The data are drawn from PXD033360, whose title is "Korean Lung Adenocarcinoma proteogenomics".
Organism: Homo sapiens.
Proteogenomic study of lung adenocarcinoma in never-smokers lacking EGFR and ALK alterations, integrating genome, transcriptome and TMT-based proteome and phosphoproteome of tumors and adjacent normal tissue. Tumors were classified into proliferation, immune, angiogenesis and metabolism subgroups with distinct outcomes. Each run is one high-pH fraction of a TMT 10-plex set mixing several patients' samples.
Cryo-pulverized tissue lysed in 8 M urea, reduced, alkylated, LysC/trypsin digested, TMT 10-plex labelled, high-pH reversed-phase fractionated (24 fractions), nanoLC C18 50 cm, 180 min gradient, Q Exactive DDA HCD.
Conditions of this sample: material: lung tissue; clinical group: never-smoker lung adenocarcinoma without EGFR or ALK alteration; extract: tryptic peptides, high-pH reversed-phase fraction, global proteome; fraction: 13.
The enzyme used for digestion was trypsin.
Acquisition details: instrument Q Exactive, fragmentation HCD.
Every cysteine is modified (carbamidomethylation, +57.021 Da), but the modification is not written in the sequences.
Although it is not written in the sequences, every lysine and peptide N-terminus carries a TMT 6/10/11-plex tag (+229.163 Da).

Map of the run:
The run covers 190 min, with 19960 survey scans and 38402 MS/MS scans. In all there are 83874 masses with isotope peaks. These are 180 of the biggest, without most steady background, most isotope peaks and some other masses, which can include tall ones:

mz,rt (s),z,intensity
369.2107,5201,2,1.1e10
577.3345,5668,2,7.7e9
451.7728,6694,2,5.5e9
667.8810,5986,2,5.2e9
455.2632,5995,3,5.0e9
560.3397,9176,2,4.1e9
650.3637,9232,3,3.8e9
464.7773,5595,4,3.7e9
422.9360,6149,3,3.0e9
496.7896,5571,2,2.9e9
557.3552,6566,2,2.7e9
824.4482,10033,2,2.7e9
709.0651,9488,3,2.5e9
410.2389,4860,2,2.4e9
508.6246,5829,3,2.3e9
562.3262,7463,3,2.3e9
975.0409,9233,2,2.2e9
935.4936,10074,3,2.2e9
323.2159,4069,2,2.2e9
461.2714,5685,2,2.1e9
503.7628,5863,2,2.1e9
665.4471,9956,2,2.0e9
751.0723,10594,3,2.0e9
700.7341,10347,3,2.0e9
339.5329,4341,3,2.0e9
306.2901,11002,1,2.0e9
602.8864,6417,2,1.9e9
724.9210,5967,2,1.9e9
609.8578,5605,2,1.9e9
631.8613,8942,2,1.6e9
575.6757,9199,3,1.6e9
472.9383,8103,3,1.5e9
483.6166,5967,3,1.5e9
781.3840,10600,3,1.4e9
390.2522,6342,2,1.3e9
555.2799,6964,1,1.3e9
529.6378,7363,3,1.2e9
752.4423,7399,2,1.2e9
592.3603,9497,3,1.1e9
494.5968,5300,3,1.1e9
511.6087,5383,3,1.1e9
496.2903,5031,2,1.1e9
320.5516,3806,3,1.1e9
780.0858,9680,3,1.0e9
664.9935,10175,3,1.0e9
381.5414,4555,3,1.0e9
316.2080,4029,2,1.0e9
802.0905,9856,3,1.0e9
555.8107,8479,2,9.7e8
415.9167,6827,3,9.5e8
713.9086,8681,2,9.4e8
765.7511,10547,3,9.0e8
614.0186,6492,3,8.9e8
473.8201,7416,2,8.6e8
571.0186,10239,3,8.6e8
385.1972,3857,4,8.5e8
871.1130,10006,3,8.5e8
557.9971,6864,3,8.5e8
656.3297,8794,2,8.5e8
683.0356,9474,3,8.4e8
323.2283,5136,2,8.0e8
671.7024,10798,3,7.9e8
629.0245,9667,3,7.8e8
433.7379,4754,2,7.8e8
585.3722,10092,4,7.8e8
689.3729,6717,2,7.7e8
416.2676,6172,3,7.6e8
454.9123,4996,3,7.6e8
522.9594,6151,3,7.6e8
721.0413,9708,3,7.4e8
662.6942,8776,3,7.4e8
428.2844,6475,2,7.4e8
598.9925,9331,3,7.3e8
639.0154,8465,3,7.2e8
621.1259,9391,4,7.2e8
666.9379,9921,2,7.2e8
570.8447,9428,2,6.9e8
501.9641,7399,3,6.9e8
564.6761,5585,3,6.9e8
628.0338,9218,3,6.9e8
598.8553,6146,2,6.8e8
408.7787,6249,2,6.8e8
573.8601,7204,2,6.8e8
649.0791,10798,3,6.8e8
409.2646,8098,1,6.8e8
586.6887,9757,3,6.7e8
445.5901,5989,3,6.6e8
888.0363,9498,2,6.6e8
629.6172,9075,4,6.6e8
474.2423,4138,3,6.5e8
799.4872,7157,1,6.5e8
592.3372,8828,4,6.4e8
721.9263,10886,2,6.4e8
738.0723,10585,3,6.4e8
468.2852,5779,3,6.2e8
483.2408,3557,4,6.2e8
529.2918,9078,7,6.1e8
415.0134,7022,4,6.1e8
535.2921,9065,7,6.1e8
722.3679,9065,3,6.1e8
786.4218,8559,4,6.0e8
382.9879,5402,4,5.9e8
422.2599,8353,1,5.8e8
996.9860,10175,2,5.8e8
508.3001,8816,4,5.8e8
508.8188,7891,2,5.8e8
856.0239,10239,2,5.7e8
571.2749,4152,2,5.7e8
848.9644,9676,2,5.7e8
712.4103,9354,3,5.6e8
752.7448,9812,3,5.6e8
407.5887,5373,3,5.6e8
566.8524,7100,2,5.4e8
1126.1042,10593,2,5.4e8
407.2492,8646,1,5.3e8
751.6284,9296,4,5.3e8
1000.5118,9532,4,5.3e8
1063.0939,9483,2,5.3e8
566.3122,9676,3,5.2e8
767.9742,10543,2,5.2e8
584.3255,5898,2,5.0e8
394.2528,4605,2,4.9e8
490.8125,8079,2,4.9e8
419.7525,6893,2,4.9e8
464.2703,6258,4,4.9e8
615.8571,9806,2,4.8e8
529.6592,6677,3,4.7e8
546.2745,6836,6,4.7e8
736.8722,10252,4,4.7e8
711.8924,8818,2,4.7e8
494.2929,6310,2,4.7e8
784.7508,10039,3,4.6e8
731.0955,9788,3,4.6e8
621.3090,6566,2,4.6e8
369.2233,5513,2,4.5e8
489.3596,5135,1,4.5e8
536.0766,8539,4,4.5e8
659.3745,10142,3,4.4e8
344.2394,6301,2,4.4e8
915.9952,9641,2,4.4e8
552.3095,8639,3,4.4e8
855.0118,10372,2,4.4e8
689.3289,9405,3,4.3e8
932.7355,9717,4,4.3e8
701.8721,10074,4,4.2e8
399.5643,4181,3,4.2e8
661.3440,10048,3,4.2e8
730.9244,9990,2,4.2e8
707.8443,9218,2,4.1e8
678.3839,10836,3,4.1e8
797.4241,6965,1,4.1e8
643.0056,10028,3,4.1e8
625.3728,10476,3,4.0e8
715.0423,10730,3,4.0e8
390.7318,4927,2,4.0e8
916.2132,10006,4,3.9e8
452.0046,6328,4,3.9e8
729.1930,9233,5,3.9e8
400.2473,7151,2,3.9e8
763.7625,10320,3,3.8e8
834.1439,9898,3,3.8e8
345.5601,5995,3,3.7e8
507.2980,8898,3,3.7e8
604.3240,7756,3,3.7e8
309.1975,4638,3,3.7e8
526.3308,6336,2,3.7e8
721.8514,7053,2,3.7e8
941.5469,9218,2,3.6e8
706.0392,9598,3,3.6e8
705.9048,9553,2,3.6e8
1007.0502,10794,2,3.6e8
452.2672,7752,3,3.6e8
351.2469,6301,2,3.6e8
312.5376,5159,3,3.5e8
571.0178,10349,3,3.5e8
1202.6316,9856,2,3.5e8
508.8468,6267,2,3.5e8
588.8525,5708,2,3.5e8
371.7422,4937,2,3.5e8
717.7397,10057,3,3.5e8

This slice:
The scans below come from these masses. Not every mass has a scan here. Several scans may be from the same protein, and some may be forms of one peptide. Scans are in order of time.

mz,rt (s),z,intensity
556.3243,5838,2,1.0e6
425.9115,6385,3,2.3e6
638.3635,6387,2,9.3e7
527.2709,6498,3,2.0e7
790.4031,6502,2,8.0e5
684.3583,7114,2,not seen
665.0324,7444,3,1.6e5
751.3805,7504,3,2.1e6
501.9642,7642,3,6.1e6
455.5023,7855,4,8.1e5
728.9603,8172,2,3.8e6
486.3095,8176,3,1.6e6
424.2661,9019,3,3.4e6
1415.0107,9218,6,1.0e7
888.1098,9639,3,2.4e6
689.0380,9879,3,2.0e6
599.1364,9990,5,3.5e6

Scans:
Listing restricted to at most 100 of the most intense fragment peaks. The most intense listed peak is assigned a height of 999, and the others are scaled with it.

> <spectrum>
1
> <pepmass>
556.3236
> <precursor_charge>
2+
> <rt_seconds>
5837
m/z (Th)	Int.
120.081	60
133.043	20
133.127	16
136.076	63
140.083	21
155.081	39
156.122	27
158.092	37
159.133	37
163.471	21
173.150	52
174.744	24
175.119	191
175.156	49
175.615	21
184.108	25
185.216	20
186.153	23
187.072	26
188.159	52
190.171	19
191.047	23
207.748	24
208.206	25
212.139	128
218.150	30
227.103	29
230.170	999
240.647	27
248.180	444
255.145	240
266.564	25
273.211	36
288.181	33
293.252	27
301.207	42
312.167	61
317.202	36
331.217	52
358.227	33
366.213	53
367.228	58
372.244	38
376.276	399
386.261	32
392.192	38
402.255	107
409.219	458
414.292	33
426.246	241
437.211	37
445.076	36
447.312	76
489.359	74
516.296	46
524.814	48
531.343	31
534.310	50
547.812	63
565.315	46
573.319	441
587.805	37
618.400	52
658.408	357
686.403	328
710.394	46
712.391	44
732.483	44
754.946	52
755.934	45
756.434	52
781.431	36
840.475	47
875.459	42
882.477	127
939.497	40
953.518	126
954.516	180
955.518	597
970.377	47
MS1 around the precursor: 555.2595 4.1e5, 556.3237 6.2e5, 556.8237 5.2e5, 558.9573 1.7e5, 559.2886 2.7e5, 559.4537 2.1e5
Interpreted peaks: 175.119 is y1 | 426.246 is y4 | 710.394 is y7 | 781.431 is y8 | 331.217 is b1 | 402.255 is b2 | 516.296 is b3 | 573.319 is b4 | 686.403 is b5 | 840.475 is b7 | 158.092 is y1-NH3 | 255.145 is y2-NH3 | 312.167 is y3-NH3 | 409.219 is y4-NH3 | 658.408 is a5 | 547.812 is p-NH3 2+ | 230.170 is intact tag
Possible sequences:
#1 TANGLPGPR	very strong, 99%

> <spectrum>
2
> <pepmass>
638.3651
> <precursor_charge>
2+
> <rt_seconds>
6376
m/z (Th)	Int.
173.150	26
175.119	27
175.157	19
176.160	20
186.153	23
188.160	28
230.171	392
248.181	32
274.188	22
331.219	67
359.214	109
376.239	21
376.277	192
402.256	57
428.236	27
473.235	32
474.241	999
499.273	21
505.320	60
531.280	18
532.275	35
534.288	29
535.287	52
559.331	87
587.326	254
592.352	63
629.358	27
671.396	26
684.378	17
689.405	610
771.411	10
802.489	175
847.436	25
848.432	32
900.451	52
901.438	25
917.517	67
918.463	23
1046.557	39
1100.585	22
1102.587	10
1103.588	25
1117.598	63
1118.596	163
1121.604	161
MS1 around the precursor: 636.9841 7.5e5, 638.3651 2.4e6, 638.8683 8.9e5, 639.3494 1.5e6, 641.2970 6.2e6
Interpreted peaks: 376.277 is y1 | 505.320 is y2 | 592.352 is y3 | 689.405 is y4 | 802.489 is y5 | 917.517 is y6 | 359.214 is b1 | 474.241 is b2 | 587.326 is b3 | 684.378 is b4 | 771.411 is b5 | 900.451 is b6 | 671.396 is y4-H2O | 331.219 is a1 | 559.331 is a3 | 629.358 is p-H2O 2+ | 230.171 is intact tag
Possible sequences:
#1 EDIPSEK	very strong, 99%

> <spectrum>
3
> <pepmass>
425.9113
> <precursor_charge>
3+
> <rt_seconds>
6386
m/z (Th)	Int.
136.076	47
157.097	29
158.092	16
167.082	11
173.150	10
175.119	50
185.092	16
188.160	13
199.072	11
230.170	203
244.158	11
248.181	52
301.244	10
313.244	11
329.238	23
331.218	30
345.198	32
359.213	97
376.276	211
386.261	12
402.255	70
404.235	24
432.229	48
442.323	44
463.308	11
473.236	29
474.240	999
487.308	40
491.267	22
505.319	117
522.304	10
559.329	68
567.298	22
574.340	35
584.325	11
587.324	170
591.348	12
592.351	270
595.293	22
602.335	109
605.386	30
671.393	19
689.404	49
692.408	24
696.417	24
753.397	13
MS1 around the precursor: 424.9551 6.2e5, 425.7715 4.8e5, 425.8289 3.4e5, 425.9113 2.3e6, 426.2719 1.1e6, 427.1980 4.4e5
Same neutral mass as scan 2, in a different charge state and at about the same time. Recurring here: scan 2's b1, b2, b3, y1, y2, y3 and y4.
Interpreted peaks: 376.276 is y1 | 505.319 is y2 | 592.351 is y3 | 689.404 is y4 | 359.213 is b1 | 474.240 is b2 | 587.324 is b3 | 487.308 is y2-H2O | 244.158 is y2-H2O 2+ | 574.340 is y3-H2O | 671.393 is y4-H2O | 753.397 is b5-H2O | 331.218 is a1 | 559.329 is a3 | 157.097 is PS-CO internal | 167.082 is PS-H2O internal | 185.092 is PS internal | 230.170 is intact tag
Possible sequences:
#1 EDIPSEK	very strong, 99%

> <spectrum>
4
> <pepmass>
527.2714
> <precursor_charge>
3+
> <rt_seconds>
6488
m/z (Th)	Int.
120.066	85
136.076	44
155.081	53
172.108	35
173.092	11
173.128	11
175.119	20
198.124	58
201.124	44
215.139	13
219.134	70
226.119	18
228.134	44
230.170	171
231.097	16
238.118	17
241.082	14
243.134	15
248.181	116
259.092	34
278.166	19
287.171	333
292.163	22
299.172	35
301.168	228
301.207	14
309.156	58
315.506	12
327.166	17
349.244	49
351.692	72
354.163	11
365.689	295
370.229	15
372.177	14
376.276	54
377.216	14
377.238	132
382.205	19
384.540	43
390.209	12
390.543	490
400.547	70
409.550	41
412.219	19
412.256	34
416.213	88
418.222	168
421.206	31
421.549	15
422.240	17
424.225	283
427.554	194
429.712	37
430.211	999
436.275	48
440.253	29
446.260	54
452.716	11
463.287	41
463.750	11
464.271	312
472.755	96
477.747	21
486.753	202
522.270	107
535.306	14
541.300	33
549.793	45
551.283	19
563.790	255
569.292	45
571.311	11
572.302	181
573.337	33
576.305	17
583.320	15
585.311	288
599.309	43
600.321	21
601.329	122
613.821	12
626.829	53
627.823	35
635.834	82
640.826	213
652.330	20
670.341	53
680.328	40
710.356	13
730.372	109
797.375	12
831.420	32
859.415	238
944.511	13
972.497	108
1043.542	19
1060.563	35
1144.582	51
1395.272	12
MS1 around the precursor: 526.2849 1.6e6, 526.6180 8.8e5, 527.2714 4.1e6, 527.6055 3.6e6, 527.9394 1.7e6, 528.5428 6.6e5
Interpreted peaks: 175.119 is y1 | 464.271 is b2 | 601.329 is b3 | 301.168 is b3 2+ | 730.372 is b4 | 365.689 is b4 2+ | 859.415 is b5 | 430.211 is b5 2+ | 351.692 is y5-H2O 2+ | 831.420 is y6-H2O | 416.213 is y6-H2O 2+ | 446.260 is b2-H2O | 583.320 is b3-H2O | 292.163 is b3-H2O 2+ | 421.206 is b5-H2O 2+ | 436.275 is a2 | 230.170 is intact tag
Possible sequences:
#1 SFHEEM[+15.9949]LERR as its M+1 isotope	strong, 90%

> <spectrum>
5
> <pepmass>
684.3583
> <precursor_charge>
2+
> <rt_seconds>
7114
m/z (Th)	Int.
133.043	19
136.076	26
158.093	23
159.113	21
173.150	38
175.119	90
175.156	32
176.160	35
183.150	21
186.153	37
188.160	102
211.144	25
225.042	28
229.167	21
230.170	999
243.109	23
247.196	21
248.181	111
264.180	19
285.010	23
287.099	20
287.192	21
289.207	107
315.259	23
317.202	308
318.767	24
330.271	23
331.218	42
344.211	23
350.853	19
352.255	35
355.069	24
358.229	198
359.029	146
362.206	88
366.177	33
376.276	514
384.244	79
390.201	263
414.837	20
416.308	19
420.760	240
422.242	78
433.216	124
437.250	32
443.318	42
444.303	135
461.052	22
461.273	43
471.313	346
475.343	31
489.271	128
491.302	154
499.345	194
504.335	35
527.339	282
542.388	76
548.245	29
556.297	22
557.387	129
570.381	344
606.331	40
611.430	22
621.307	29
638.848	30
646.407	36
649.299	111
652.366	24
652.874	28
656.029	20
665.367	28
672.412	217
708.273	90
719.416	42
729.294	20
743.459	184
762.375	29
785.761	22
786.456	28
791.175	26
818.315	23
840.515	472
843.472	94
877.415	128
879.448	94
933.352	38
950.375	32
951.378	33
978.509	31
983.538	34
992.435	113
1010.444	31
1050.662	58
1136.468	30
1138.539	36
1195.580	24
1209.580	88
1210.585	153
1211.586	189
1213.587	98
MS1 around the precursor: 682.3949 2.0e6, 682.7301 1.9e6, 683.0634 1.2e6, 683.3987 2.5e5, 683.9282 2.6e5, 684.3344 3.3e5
Interpreted peaks: 376.276 is y1 | 491.302 is y2 | 606.331 is y3 | 719.416 is y4 | 879.448 is y5 | 978.509 is y6 | 390.201 is b1 | 489.271 is b2 | 649.299 is b3 | 762.375 is b4 | 877.415 is b5 | 992.435 is b6 | 362.206 is a1 | 461.273 is a2 | 621.307 is a3 | 133.043 is immonium C(cam) | 230.170 is intact tag
Possible sequences:
#1 CVCLDDK	very strong, 99%

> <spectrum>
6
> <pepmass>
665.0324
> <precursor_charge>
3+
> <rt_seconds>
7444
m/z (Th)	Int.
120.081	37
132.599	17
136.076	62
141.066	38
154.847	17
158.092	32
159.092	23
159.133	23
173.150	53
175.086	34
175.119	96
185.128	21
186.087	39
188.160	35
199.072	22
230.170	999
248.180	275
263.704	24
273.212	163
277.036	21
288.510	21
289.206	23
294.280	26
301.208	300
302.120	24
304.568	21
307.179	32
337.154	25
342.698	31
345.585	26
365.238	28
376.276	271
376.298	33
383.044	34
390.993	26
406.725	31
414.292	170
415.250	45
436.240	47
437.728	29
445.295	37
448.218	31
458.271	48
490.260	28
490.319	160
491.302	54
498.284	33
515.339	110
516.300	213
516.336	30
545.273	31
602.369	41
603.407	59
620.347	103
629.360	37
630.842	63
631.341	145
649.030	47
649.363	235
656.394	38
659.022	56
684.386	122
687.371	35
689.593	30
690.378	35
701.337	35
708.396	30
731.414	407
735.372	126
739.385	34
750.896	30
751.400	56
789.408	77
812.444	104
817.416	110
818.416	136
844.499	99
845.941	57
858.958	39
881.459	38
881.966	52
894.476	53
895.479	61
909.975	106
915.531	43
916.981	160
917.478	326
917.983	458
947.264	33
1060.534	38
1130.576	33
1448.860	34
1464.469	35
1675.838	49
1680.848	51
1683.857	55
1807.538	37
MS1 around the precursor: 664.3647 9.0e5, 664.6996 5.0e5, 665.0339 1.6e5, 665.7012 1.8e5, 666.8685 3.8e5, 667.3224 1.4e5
Interpreted peaks: 376.276 is y1 | 490.319 is y2 | 603.407 is y3 | 739.385 is y11 2+ | 415.250 is b2 | 516.300 is b3 | 684.386 is b5 | 812.444 is b6 | 498.284 is b3-H2O | 656.394 is a5 | 659.022 is p-H2O 3+ | 136.076 is immonium Y | 230.170 is intact tag
Possible sequences:
#1 GQTPAQAETNYLNK	moderate, 80%
#2 something unlisted	very weak, 20%

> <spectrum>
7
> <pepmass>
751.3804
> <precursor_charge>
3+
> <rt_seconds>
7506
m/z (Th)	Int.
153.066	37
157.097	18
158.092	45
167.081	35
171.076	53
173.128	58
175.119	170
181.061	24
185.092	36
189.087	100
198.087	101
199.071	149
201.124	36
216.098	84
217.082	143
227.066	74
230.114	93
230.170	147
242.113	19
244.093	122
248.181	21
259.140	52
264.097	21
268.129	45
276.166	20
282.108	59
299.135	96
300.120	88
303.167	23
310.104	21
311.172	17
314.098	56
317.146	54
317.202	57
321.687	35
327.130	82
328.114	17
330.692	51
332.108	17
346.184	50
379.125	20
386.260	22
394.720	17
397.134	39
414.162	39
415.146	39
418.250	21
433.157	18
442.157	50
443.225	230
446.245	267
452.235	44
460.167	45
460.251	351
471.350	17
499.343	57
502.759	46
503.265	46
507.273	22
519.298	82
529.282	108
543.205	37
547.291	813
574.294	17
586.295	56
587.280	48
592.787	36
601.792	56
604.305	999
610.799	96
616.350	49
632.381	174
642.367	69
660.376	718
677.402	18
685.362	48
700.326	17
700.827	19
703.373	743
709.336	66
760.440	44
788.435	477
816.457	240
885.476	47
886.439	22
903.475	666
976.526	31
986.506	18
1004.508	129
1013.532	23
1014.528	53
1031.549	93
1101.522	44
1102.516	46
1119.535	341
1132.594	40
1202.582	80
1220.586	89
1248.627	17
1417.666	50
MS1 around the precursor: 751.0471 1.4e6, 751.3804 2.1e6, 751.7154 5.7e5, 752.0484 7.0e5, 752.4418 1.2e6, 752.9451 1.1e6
Interpreted peaks: 175.119 is y1 | 276.166 is y2 | 460.251 is y4 | 604.305 is y6 | 703.373 is y7 | 816.457 is y8 | 1031.549 is y10 | 1132.594 is y11 | 317.202 is b1 | 446.245 is b2 | 547.291 is b3 | 660.376 is b4 | 788.435 is b5 | 1004.508 is b7 | 1119.535 is b8 | 1220.586 is b9 | 158.092 is y1-NH3 | 259.140 is y2-NH3 | 443.225 is y4-NH3 | 586.295 is y6-H2O | 587.280 is y6-NH3 | 685.362 is y7-H2O | 885.476 is y9-H2O | 1013.532 is y10-H2O | 1014.528 is y10-NH3 | 507.273 is y10-H2O 2+ | 529.282 is b3-H2O | 642.367 is b4-H2O | 886.439 is b6-NH3 | 986.506 is b7-H2O | 1101.522 is b8-H2O | 1102.516 is b8-NH3 | 1202.582 is b9-H2O | 1417.666 is b11-H2O | 418.250 is a2 | 519.298 is a3 | 632.381 is a4 | 760.440 is a5 | 157.097 is VG internal | 167.081 is SP-H2O internal | 171.076 is ST-H2O internal | 173.128 is SL-CO internal | 185.092 is SP internal | 189.087 is ST internal | 198.087 is QS-H2O internal | 199.071 is DT-H2O internal | 201.124 is SL internal | 216.098 is QS internal | 217.082 is DT internal | 230.114 is TQ internal | 242.113 is GSP internal | 244.093 is QD internal | 299.135 is TQS-H2O internal | 314.098 is DTD-H2O internal | 317.146 is TQS internal | 332.108 is DTD internal | 433.157 is DTDT internal | 460.167 is QDTD internal | 230.170 is intact tag
Possible sequences:
#1 SETIQDTDTQSLVGSPSTR as its M+1 isotope	very strong, 98%

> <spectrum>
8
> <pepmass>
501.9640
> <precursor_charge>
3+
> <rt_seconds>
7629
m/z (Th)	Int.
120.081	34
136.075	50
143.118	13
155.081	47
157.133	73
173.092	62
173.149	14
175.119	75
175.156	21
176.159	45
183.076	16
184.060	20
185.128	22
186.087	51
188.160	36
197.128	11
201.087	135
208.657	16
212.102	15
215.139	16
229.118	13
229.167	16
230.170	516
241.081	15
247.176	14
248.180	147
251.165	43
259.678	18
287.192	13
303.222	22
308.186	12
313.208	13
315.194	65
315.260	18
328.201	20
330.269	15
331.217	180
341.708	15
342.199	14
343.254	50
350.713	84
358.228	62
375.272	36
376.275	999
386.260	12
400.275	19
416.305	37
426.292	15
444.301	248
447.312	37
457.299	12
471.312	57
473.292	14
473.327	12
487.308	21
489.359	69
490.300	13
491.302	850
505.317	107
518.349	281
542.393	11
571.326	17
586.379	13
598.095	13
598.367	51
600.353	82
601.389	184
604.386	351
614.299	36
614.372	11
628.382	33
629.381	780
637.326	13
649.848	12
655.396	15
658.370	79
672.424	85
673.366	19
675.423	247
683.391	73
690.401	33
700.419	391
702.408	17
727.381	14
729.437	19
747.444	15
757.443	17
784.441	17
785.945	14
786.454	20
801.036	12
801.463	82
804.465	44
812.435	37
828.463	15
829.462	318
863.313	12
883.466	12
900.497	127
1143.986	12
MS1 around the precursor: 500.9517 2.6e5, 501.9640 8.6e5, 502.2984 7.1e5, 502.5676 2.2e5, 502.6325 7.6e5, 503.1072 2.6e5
Interpreted peaks: 376.275 is y1 | 491.302 is y2 | 604.386 is y3 | 675.423 is y4 | 804.465 is y5 | 331.217 is b1 | 444.301 is b2 | 629.381 is b4 | 700.419 is b5 | 829.462 is b6 | 900.497 is b7 | 473.292 is y2-H2O | 586.379 is y3-H2O | 786.454 is y5-H2O | 426.292 is b2-H2O | 683.391 is b5-NH3 | 812.435 is b6-NH3 | 883.466 is b7-NH3 | 303.222 is a1 | 416.305 is a2 | 473.327 is a3 | 601.389 is a4 | 672.424 is a5 | 801.463 is a6 | 157.133 is AL-CO internal | 173.092 is AE-CO internal | 183.076 is AE-H2O internal | 185.128 is AL internal | 186.087 is GQ internal | 201.087 is AE internal | 229.118 is LD internal | 230.170 is intact tag
Possible sequences:
#1 TLGQAEALDK	very strong, 99%

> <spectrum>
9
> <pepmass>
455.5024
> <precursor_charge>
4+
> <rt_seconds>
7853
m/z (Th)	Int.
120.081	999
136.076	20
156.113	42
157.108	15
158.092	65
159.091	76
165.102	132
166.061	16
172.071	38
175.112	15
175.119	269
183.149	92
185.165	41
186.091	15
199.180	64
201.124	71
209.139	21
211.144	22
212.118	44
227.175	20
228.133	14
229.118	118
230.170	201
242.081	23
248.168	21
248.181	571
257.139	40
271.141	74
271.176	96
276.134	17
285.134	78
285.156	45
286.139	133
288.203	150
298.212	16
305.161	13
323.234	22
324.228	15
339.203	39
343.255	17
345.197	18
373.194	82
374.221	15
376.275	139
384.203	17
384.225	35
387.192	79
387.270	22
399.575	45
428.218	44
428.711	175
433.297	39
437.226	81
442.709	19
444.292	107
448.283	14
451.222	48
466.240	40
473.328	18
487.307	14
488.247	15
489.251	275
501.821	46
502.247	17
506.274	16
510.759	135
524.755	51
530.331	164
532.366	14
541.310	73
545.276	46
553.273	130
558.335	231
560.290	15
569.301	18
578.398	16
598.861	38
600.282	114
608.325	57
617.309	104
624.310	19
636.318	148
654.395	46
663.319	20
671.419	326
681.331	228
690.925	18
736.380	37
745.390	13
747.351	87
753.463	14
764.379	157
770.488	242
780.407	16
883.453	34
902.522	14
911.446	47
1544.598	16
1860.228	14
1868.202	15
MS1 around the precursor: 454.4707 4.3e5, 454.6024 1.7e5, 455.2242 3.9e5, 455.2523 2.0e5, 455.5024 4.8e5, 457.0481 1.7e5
Interpreted peaks: 175.119 is y1 | 288.203 is y2 | 387.270 is y3 | 444.292 is y4 | 558.335 is y5 | 671.419 is y6 | 770.488 is y7 | 764.379 is b5 | 911.446 is b6 | 524.755 is b7 2+ | 157.108 is y1-H2O | 158.092 is y1-NH3 | 271.176 is y2-NH3 | 541.310 is y5-NH3 | 654.395 is y6-NH3 | 753.463 is y7-NH3 | 747.351 is b5-NH3 | 736.380 is a5 | 883.453 is a6 | 271.141 is NGV internal | 285.156 is ING internal | 384.203 is FHV internal | 384.225 is VING internal | 120.081 is immonium F | 230.170 is intact tag
Possible sequences:
#1 FQSGDFHVINGVLR as its M+1 isotope	very strong, 99%

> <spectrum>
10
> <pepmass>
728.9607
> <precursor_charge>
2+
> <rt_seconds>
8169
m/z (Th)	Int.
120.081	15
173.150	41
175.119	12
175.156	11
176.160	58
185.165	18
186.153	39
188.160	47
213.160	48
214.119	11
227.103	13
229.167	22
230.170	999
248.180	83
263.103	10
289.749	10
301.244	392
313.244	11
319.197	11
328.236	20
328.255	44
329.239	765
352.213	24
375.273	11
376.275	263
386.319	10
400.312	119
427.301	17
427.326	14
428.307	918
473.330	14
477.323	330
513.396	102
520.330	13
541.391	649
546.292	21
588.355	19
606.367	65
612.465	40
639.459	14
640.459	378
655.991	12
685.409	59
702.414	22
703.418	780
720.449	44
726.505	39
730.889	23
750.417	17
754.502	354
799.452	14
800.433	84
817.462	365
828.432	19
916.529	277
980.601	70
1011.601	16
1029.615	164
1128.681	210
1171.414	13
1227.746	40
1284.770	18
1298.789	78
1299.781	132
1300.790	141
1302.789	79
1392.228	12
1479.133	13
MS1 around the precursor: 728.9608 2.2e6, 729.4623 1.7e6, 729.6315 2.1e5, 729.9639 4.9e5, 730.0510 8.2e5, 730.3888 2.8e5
Interpreted peaks: 376.275 is y1 | 477.323 is y2 | 606.367 is y3 | 703.418 is y4 | 352.213 is y4 2+ | 817.462 is y5 | 916.529 is y6 | 1029.615 is y7 | 1128.681 is y8 | 329.239 is b1 | 428.307 is b2 | 541.391 is b3 | 640.459 is b4 | 754.502 is b5 | 980.601 is b7 | 588.355 is y3-H2O | 685.409 is y4-H2O | 799.452 is y5-H2O | 800.433 is y5-NH3 | 1011.601 is y7-H2O | 301.244 is a1 | 400.312 is a2 | 513.396 is a3 | 612.465 is a4 | 726.505 is a5 | 720.449 is p-NH3 2+ | 185.165 is VI-CO internal | 213.160 is VI internal | 214.119 is VN internal | 227.103 is PE internal | 230.170 is intact tag
Possible sequences:
#1 VVIVNPETK	very strong, 99%

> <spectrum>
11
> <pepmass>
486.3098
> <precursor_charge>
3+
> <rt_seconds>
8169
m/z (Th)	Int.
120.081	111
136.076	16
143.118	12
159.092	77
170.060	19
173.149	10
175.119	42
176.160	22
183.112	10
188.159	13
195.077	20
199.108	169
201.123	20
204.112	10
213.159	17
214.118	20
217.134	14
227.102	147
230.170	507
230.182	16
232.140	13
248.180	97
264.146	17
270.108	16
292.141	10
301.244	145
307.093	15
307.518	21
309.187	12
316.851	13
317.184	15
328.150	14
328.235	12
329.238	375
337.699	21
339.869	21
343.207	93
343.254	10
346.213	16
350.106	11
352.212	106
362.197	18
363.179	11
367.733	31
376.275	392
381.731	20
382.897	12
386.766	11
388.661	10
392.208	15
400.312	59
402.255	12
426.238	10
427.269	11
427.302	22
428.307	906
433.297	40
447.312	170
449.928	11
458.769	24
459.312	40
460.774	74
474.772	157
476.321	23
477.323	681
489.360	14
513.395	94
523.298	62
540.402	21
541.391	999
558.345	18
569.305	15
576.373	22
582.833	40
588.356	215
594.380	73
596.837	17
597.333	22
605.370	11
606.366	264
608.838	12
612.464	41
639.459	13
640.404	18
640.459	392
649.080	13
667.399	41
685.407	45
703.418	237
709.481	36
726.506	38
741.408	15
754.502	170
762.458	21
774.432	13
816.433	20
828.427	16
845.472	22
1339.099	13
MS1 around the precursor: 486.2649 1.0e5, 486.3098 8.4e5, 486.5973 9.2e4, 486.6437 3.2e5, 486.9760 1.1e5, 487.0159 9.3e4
Same neutral mass as scan 10, at another charge and at about the same time. Recurring here: that scan's b3, b4, b5, y1, y2, y3, y4 and y4 2+.
Interpreted peaks: 376.275 is y1 | 477.323 is y2 | 606.366 is y3 | 703.418 is y4 | 352.212 is y4 2+ | 458.769 is y6 2+ | 329.238 is b1 | 428.307 is b2 | 541.391 is b3 | 640.459 is b4 | 754.502 is b5 | 459.312 is y2-H2O | 588.356 is y3-H2O | 685.407 is y4-H2O | 343.207 is y4-H2O 2+ | 301.244 is a1 | 400.312 is a2 | 513.395 is a3 | 612.464 is a4 | 726.506 is a5 | 199.108 is PE-CO internal | 213.159 is VI internal | 214.118 is VN internal | 227.102 is PE internal | 328.150 is PET internal | 230.170 is intact tag
Possible sequences:
#1 VVIVNPETK	very strong, 99%

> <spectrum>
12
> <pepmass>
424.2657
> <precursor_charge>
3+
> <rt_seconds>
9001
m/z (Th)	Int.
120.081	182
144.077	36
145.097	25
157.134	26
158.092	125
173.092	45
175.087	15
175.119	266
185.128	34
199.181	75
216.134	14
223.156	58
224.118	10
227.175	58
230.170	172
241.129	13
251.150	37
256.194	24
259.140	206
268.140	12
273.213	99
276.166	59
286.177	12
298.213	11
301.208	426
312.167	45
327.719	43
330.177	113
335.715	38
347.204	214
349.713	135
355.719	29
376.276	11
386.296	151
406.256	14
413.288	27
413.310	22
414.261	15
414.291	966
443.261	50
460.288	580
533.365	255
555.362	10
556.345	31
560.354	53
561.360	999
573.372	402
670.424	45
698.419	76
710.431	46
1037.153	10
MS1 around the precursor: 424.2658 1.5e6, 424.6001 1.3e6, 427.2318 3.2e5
Interpreted peaks: 175.119 is y1 | 276.166 is y2 | 347.204 is y3 | 460.288 is y4 | 573.372 is y5 | 710.431 is y6 | 355.719 is y6 2+ | 301.208 is b1 | 414.291 is b2 | 561.360 is b3 | 698.419 is b4 | 349.713 is b4 2+ | 406.256 is b5 2+ | 158.092 is y1-NH3 | 259.140 is y2-NH3 | 330.177 is y3-NH3 | 443.261 is y4-NH3 | 555.362 is y5-H2O | 556.345 is y5-NH3 | 273.213 is a1 | 386.296 is a2 | 533.365 is a3 | 670.424 is a4 | 145.097 is AT-CO internal | 157.134 is LA-CO internal | 173.092 is AT internal | 185.128 is LA internal | 199.181 is LL-CO internal | 223.156 is HL-CO internal | 227.175 is LL internal | 251.150 is HL internal | 286.177 is LAT internal | 298.213 is LLA internal | 120.081 is immonium F | 230.170 is intact tag
Possible sequences:
#1 ALFHLLATR	very strong, 99%

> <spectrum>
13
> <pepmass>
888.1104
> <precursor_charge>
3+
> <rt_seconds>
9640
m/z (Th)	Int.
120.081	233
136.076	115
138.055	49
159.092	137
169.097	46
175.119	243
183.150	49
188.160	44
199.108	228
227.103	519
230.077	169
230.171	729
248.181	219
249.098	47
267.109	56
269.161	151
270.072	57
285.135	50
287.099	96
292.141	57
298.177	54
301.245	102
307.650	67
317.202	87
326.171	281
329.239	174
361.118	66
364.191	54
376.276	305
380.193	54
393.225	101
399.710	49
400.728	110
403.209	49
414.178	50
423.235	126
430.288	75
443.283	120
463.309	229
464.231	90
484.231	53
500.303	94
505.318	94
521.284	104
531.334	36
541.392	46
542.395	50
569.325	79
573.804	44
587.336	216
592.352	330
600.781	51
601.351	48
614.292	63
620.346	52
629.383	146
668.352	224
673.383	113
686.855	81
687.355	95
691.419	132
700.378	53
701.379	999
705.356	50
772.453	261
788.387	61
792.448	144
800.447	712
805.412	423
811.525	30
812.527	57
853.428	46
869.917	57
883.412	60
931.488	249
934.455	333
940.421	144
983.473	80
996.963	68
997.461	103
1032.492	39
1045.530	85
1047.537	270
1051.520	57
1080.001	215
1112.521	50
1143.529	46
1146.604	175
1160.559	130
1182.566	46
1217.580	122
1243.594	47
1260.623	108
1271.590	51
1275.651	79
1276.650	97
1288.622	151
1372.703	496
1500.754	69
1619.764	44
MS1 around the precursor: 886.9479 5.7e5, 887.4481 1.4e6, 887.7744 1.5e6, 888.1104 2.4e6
Interpreted peaks: 175.119 is y1 | 393.225 is y3 | 521.284 is y4 | 668.352 is y5 | 805.412 is y6 | 403.209 is y6 2+ | 934.455 is y7 | 1047.537 is y8 | 1146.604 is y9 | 573.804 is y9 2+ | 1275.651 is y10 | 1372.703 is y11 | 686.855 is y11 2+ | 1500.754 is y13 | 329.239 is b1 | 443.283 is b2 | 500.303 is b3 | 587.336 is b4 | 701.379 is b5 | 800.447 is b6 | 931.488 is b7 | 1045.530 is b8 | 1160.559 is b9 | 1217.580 is b10 | 1288.622 is b11 | 1243.594 is b21 2+ | 788.387 is y6-NH3 | 569.325 is b4-H2O | 1143.529 is b9-NH3 | 1271.590 is b11-NH3 | 301.245 is a1 | 673.383 is a5 | 772.453 is a6 | 1260.623 is a11 | 169.097 is AP internal | 199.108 is PE-CO internal | 227.103 is PE internal | 230.077 is ND internal | 249.098 is EH-H2O internal | 267.109 is EH internal | 285.135 is HF internal | 287.099 is NDG internal | 326.171 is PEV internal | 361.118 is MND internal | 380.193 is LEH internal | 414.178 is EHF internal | 484.231 is HFQA internal | 705.356 is PEVLEH internal | 120.081 is immonium F | 230.171 is intact tag | 687.355 is y11 2+ isotope | 1276.650 is y10 isotope
Possible sequences:
#1 VNGSNVMNDGAPEVLEHFQAFR as its M+2 isotope	very strong, 99%

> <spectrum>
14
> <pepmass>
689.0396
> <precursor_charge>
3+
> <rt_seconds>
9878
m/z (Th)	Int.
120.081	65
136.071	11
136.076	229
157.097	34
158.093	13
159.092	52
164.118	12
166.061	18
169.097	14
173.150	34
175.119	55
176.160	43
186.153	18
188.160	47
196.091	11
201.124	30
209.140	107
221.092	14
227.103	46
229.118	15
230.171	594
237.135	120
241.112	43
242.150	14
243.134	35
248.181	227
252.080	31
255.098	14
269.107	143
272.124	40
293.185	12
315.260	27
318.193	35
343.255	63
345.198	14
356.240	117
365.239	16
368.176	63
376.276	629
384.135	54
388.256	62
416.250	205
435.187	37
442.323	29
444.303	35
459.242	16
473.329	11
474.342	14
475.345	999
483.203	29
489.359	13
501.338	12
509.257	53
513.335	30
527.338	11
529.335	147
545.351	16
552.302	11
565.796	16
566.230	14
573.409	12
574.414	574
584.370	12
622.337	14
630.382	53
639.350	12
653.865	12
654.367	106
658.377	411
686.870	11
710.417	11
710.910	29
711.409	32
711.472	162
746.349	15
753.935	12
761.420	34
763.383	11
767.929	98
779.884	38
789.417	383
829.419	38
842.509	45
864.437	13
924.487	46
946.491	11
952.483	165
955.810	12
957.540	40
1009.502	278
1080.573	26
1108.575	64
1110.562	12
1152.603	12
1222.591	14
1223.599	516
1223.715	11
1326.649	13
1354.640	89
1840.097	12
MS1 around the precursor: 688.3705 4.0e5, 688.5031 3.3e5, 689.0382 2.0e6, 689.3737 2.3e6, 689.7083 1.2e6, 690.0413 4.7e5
Interpreted peaks: 376.276 is y1 | 475.345 is y2 | 574.414 is y3 | 711.472 is y4 | 356.240 is y4 2+ | 842.509 is y5 | 957.540 is y6 | 416.250 is b1 | 529.335 is b2 | 658.377 is b3 | 789.417 is b4 | 952.483 is b5 | 1009.502 is b6 | 1108.575 is b7 | 1223.599 is b8 | 1354.640 is b9 | 746.349 is b10 2+ | 388.256 is a1 | 501.338 is a2 | 630.382 is a3 | 761.420 is a4 | 924.487 is a5 | 1080.573 is a7 | 1326.649 is a9 | 157.097 is GV internal | 209.140 is HV-CO internal | 221.092 is YG internal | 237.135 is HV internal | 241.112 is MH-CO internal | 243.134 is LE internal | 269.107 is MH internal | 272.124 is GVD internal | 368.176 is MHV internal | 384.135 is DMH internal | 435.187 is YGVD internal | 483.203 is VDMH internal | 136.076 is immonium Y | 159.092 is immonium W | 230.171 is intact tag
Possible sequences:
#1 WLEMYGVDMHVVK	very strong, 99%

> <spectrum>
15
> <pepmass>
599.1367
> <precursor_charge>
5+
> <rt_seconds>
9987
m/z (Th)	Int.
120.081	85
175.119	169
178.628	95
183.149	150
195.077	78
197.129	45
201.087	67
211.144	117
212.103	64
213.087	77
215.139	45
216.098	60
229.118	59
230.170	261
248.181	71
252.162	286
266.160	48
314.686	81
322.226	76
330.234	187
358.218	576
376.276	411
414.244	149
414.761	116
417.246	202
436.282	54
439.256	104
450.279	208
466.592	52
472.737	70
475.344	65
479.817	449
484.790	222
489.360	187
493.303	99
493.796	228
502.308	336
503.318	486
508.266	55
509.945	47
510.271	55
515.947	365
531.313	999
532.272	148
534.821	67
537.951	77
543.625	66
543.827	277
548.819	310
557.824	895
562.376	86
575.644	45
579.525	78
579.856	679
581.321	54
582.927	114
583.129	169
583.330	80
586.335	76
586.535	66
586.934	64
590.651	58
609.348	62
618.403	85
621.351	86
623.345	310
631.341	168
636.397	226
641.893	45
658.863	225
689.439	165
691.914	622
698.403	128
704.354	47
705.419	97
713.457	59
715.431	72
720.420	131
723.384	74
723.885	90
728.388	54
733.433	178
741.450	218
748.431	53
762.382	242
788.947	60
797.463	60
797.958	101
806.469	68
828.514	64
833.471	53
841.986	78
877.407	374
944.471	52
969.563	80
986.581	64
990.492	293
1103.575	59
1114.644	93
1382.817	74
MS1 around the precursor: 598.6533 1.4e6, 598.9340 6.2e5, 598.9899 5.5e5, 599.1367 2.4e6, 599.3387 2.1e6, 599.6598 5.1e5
Interpreted peaks: 376.276 is y1 | 489.360 is y2 | 618.403 is y3 | 689.439 is y4 | 479.817 is y6 2+ | 579.856 is y8 2+ | 636.397 is y9 2+ | 715.431 is b4 | 358.218 is b4 2+ | 828.514 is b5 | 414.761 is b5 2+ | 450.279 is b6 2+ | 986.581 is b7 | 493.796 is b7 2+ | 1114.644 is b8 | 557.824 is b8 2+ | 623.345 is b9 2+ | 658.863 is b10 2+ | 723.384 is b11 2+ | 1382.817 is y10-NH3 | 691.914 is y10-NH3 2+ | 698.403 is b4-NH3 | 969.563 is b7-NH3 | 484.790 is b7-H2O 2+ | 548.819 is b8-H2O 2+ | 944.471 is b15-NH3 2+ | 586.335 is p-CH4SO 5+ | 197.129 is LT-H2O internal | 201.087 is AE internal | 215.139 is LT internal | 216.098 is SQ internal | 229.118 is DL internal | 230.170 is intact tag | 586.535 is p-CH4SO 5+ isotope | 723.885 is b11 2+ isotope
Possible sequences:
#1 RLTDLASQMAEM[+15.9949]QLAELRAEIK	strong, 90%

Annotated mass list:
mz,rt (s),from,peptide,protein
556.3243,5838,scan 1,TANGLPGPR,GAS2L1
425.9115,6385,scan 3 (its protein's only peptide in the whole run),EDIPSEK,PEA15 (rests on one peptide)
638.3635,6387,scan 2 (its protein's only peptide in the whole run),EDIPSEK,PEA15 (rests on one peptide)
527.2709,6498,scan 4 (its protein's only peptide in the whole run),SFHEEM[+15.9949]LERR as its M+1 isotope,EIF2AK4 (rests on one peptide)
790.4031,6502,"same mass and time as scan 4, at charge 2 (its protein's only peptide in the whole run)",SFHEEM[+15.9949]LERR as its M+1 isotope,EIF2AK4 (rests on one peptide)
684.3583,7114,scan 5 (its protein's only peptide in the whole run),CVCLDDK,EIF2AK4 (rests on one peptide)
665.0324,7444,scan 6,GQTPAQAETNYLNK (uncertain),"EPB41L5, if the peptide is right"
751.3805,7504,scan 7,SETIQDTDTQSLVGSPSTR as its M+1 isotope,ARHGEF12
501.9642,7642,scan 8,TLGQAEALDK,AK4
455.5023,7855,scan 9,FQSGDFHVINGVLR as its M+1 isotope,CSE1L
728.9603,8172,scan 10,VVIVNPETK,DIP2B
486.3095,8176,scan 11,VVIVNPETK,DIP2B
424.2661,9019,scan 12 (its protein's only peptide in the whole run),ALFHLLATR,SEC61A2 (or a close relative) (rests on one peptide)
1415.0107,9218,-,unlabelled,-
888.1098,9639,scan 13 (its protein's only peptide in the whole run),VNGSNVMNDGAPEVLEHFQAFR as its M+2 isotope,PREX1 (rests on one peptide)
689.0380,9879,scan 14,WLEMYGVDMHVVK,EPB41L5
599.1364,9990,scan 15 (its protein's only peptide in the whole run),RLTDLASQMAEM[+15.9949]QLAELRAEIK,SPATS2L (rests on one peptide)

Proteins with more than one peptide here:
- Scans 4 and 5: 2 peptides of eIF-2-alpha kinase GCN2 (EIF2AK4, Q9P2K8). These scans cover residues 144-153 and 519-525 of its 1649 residues.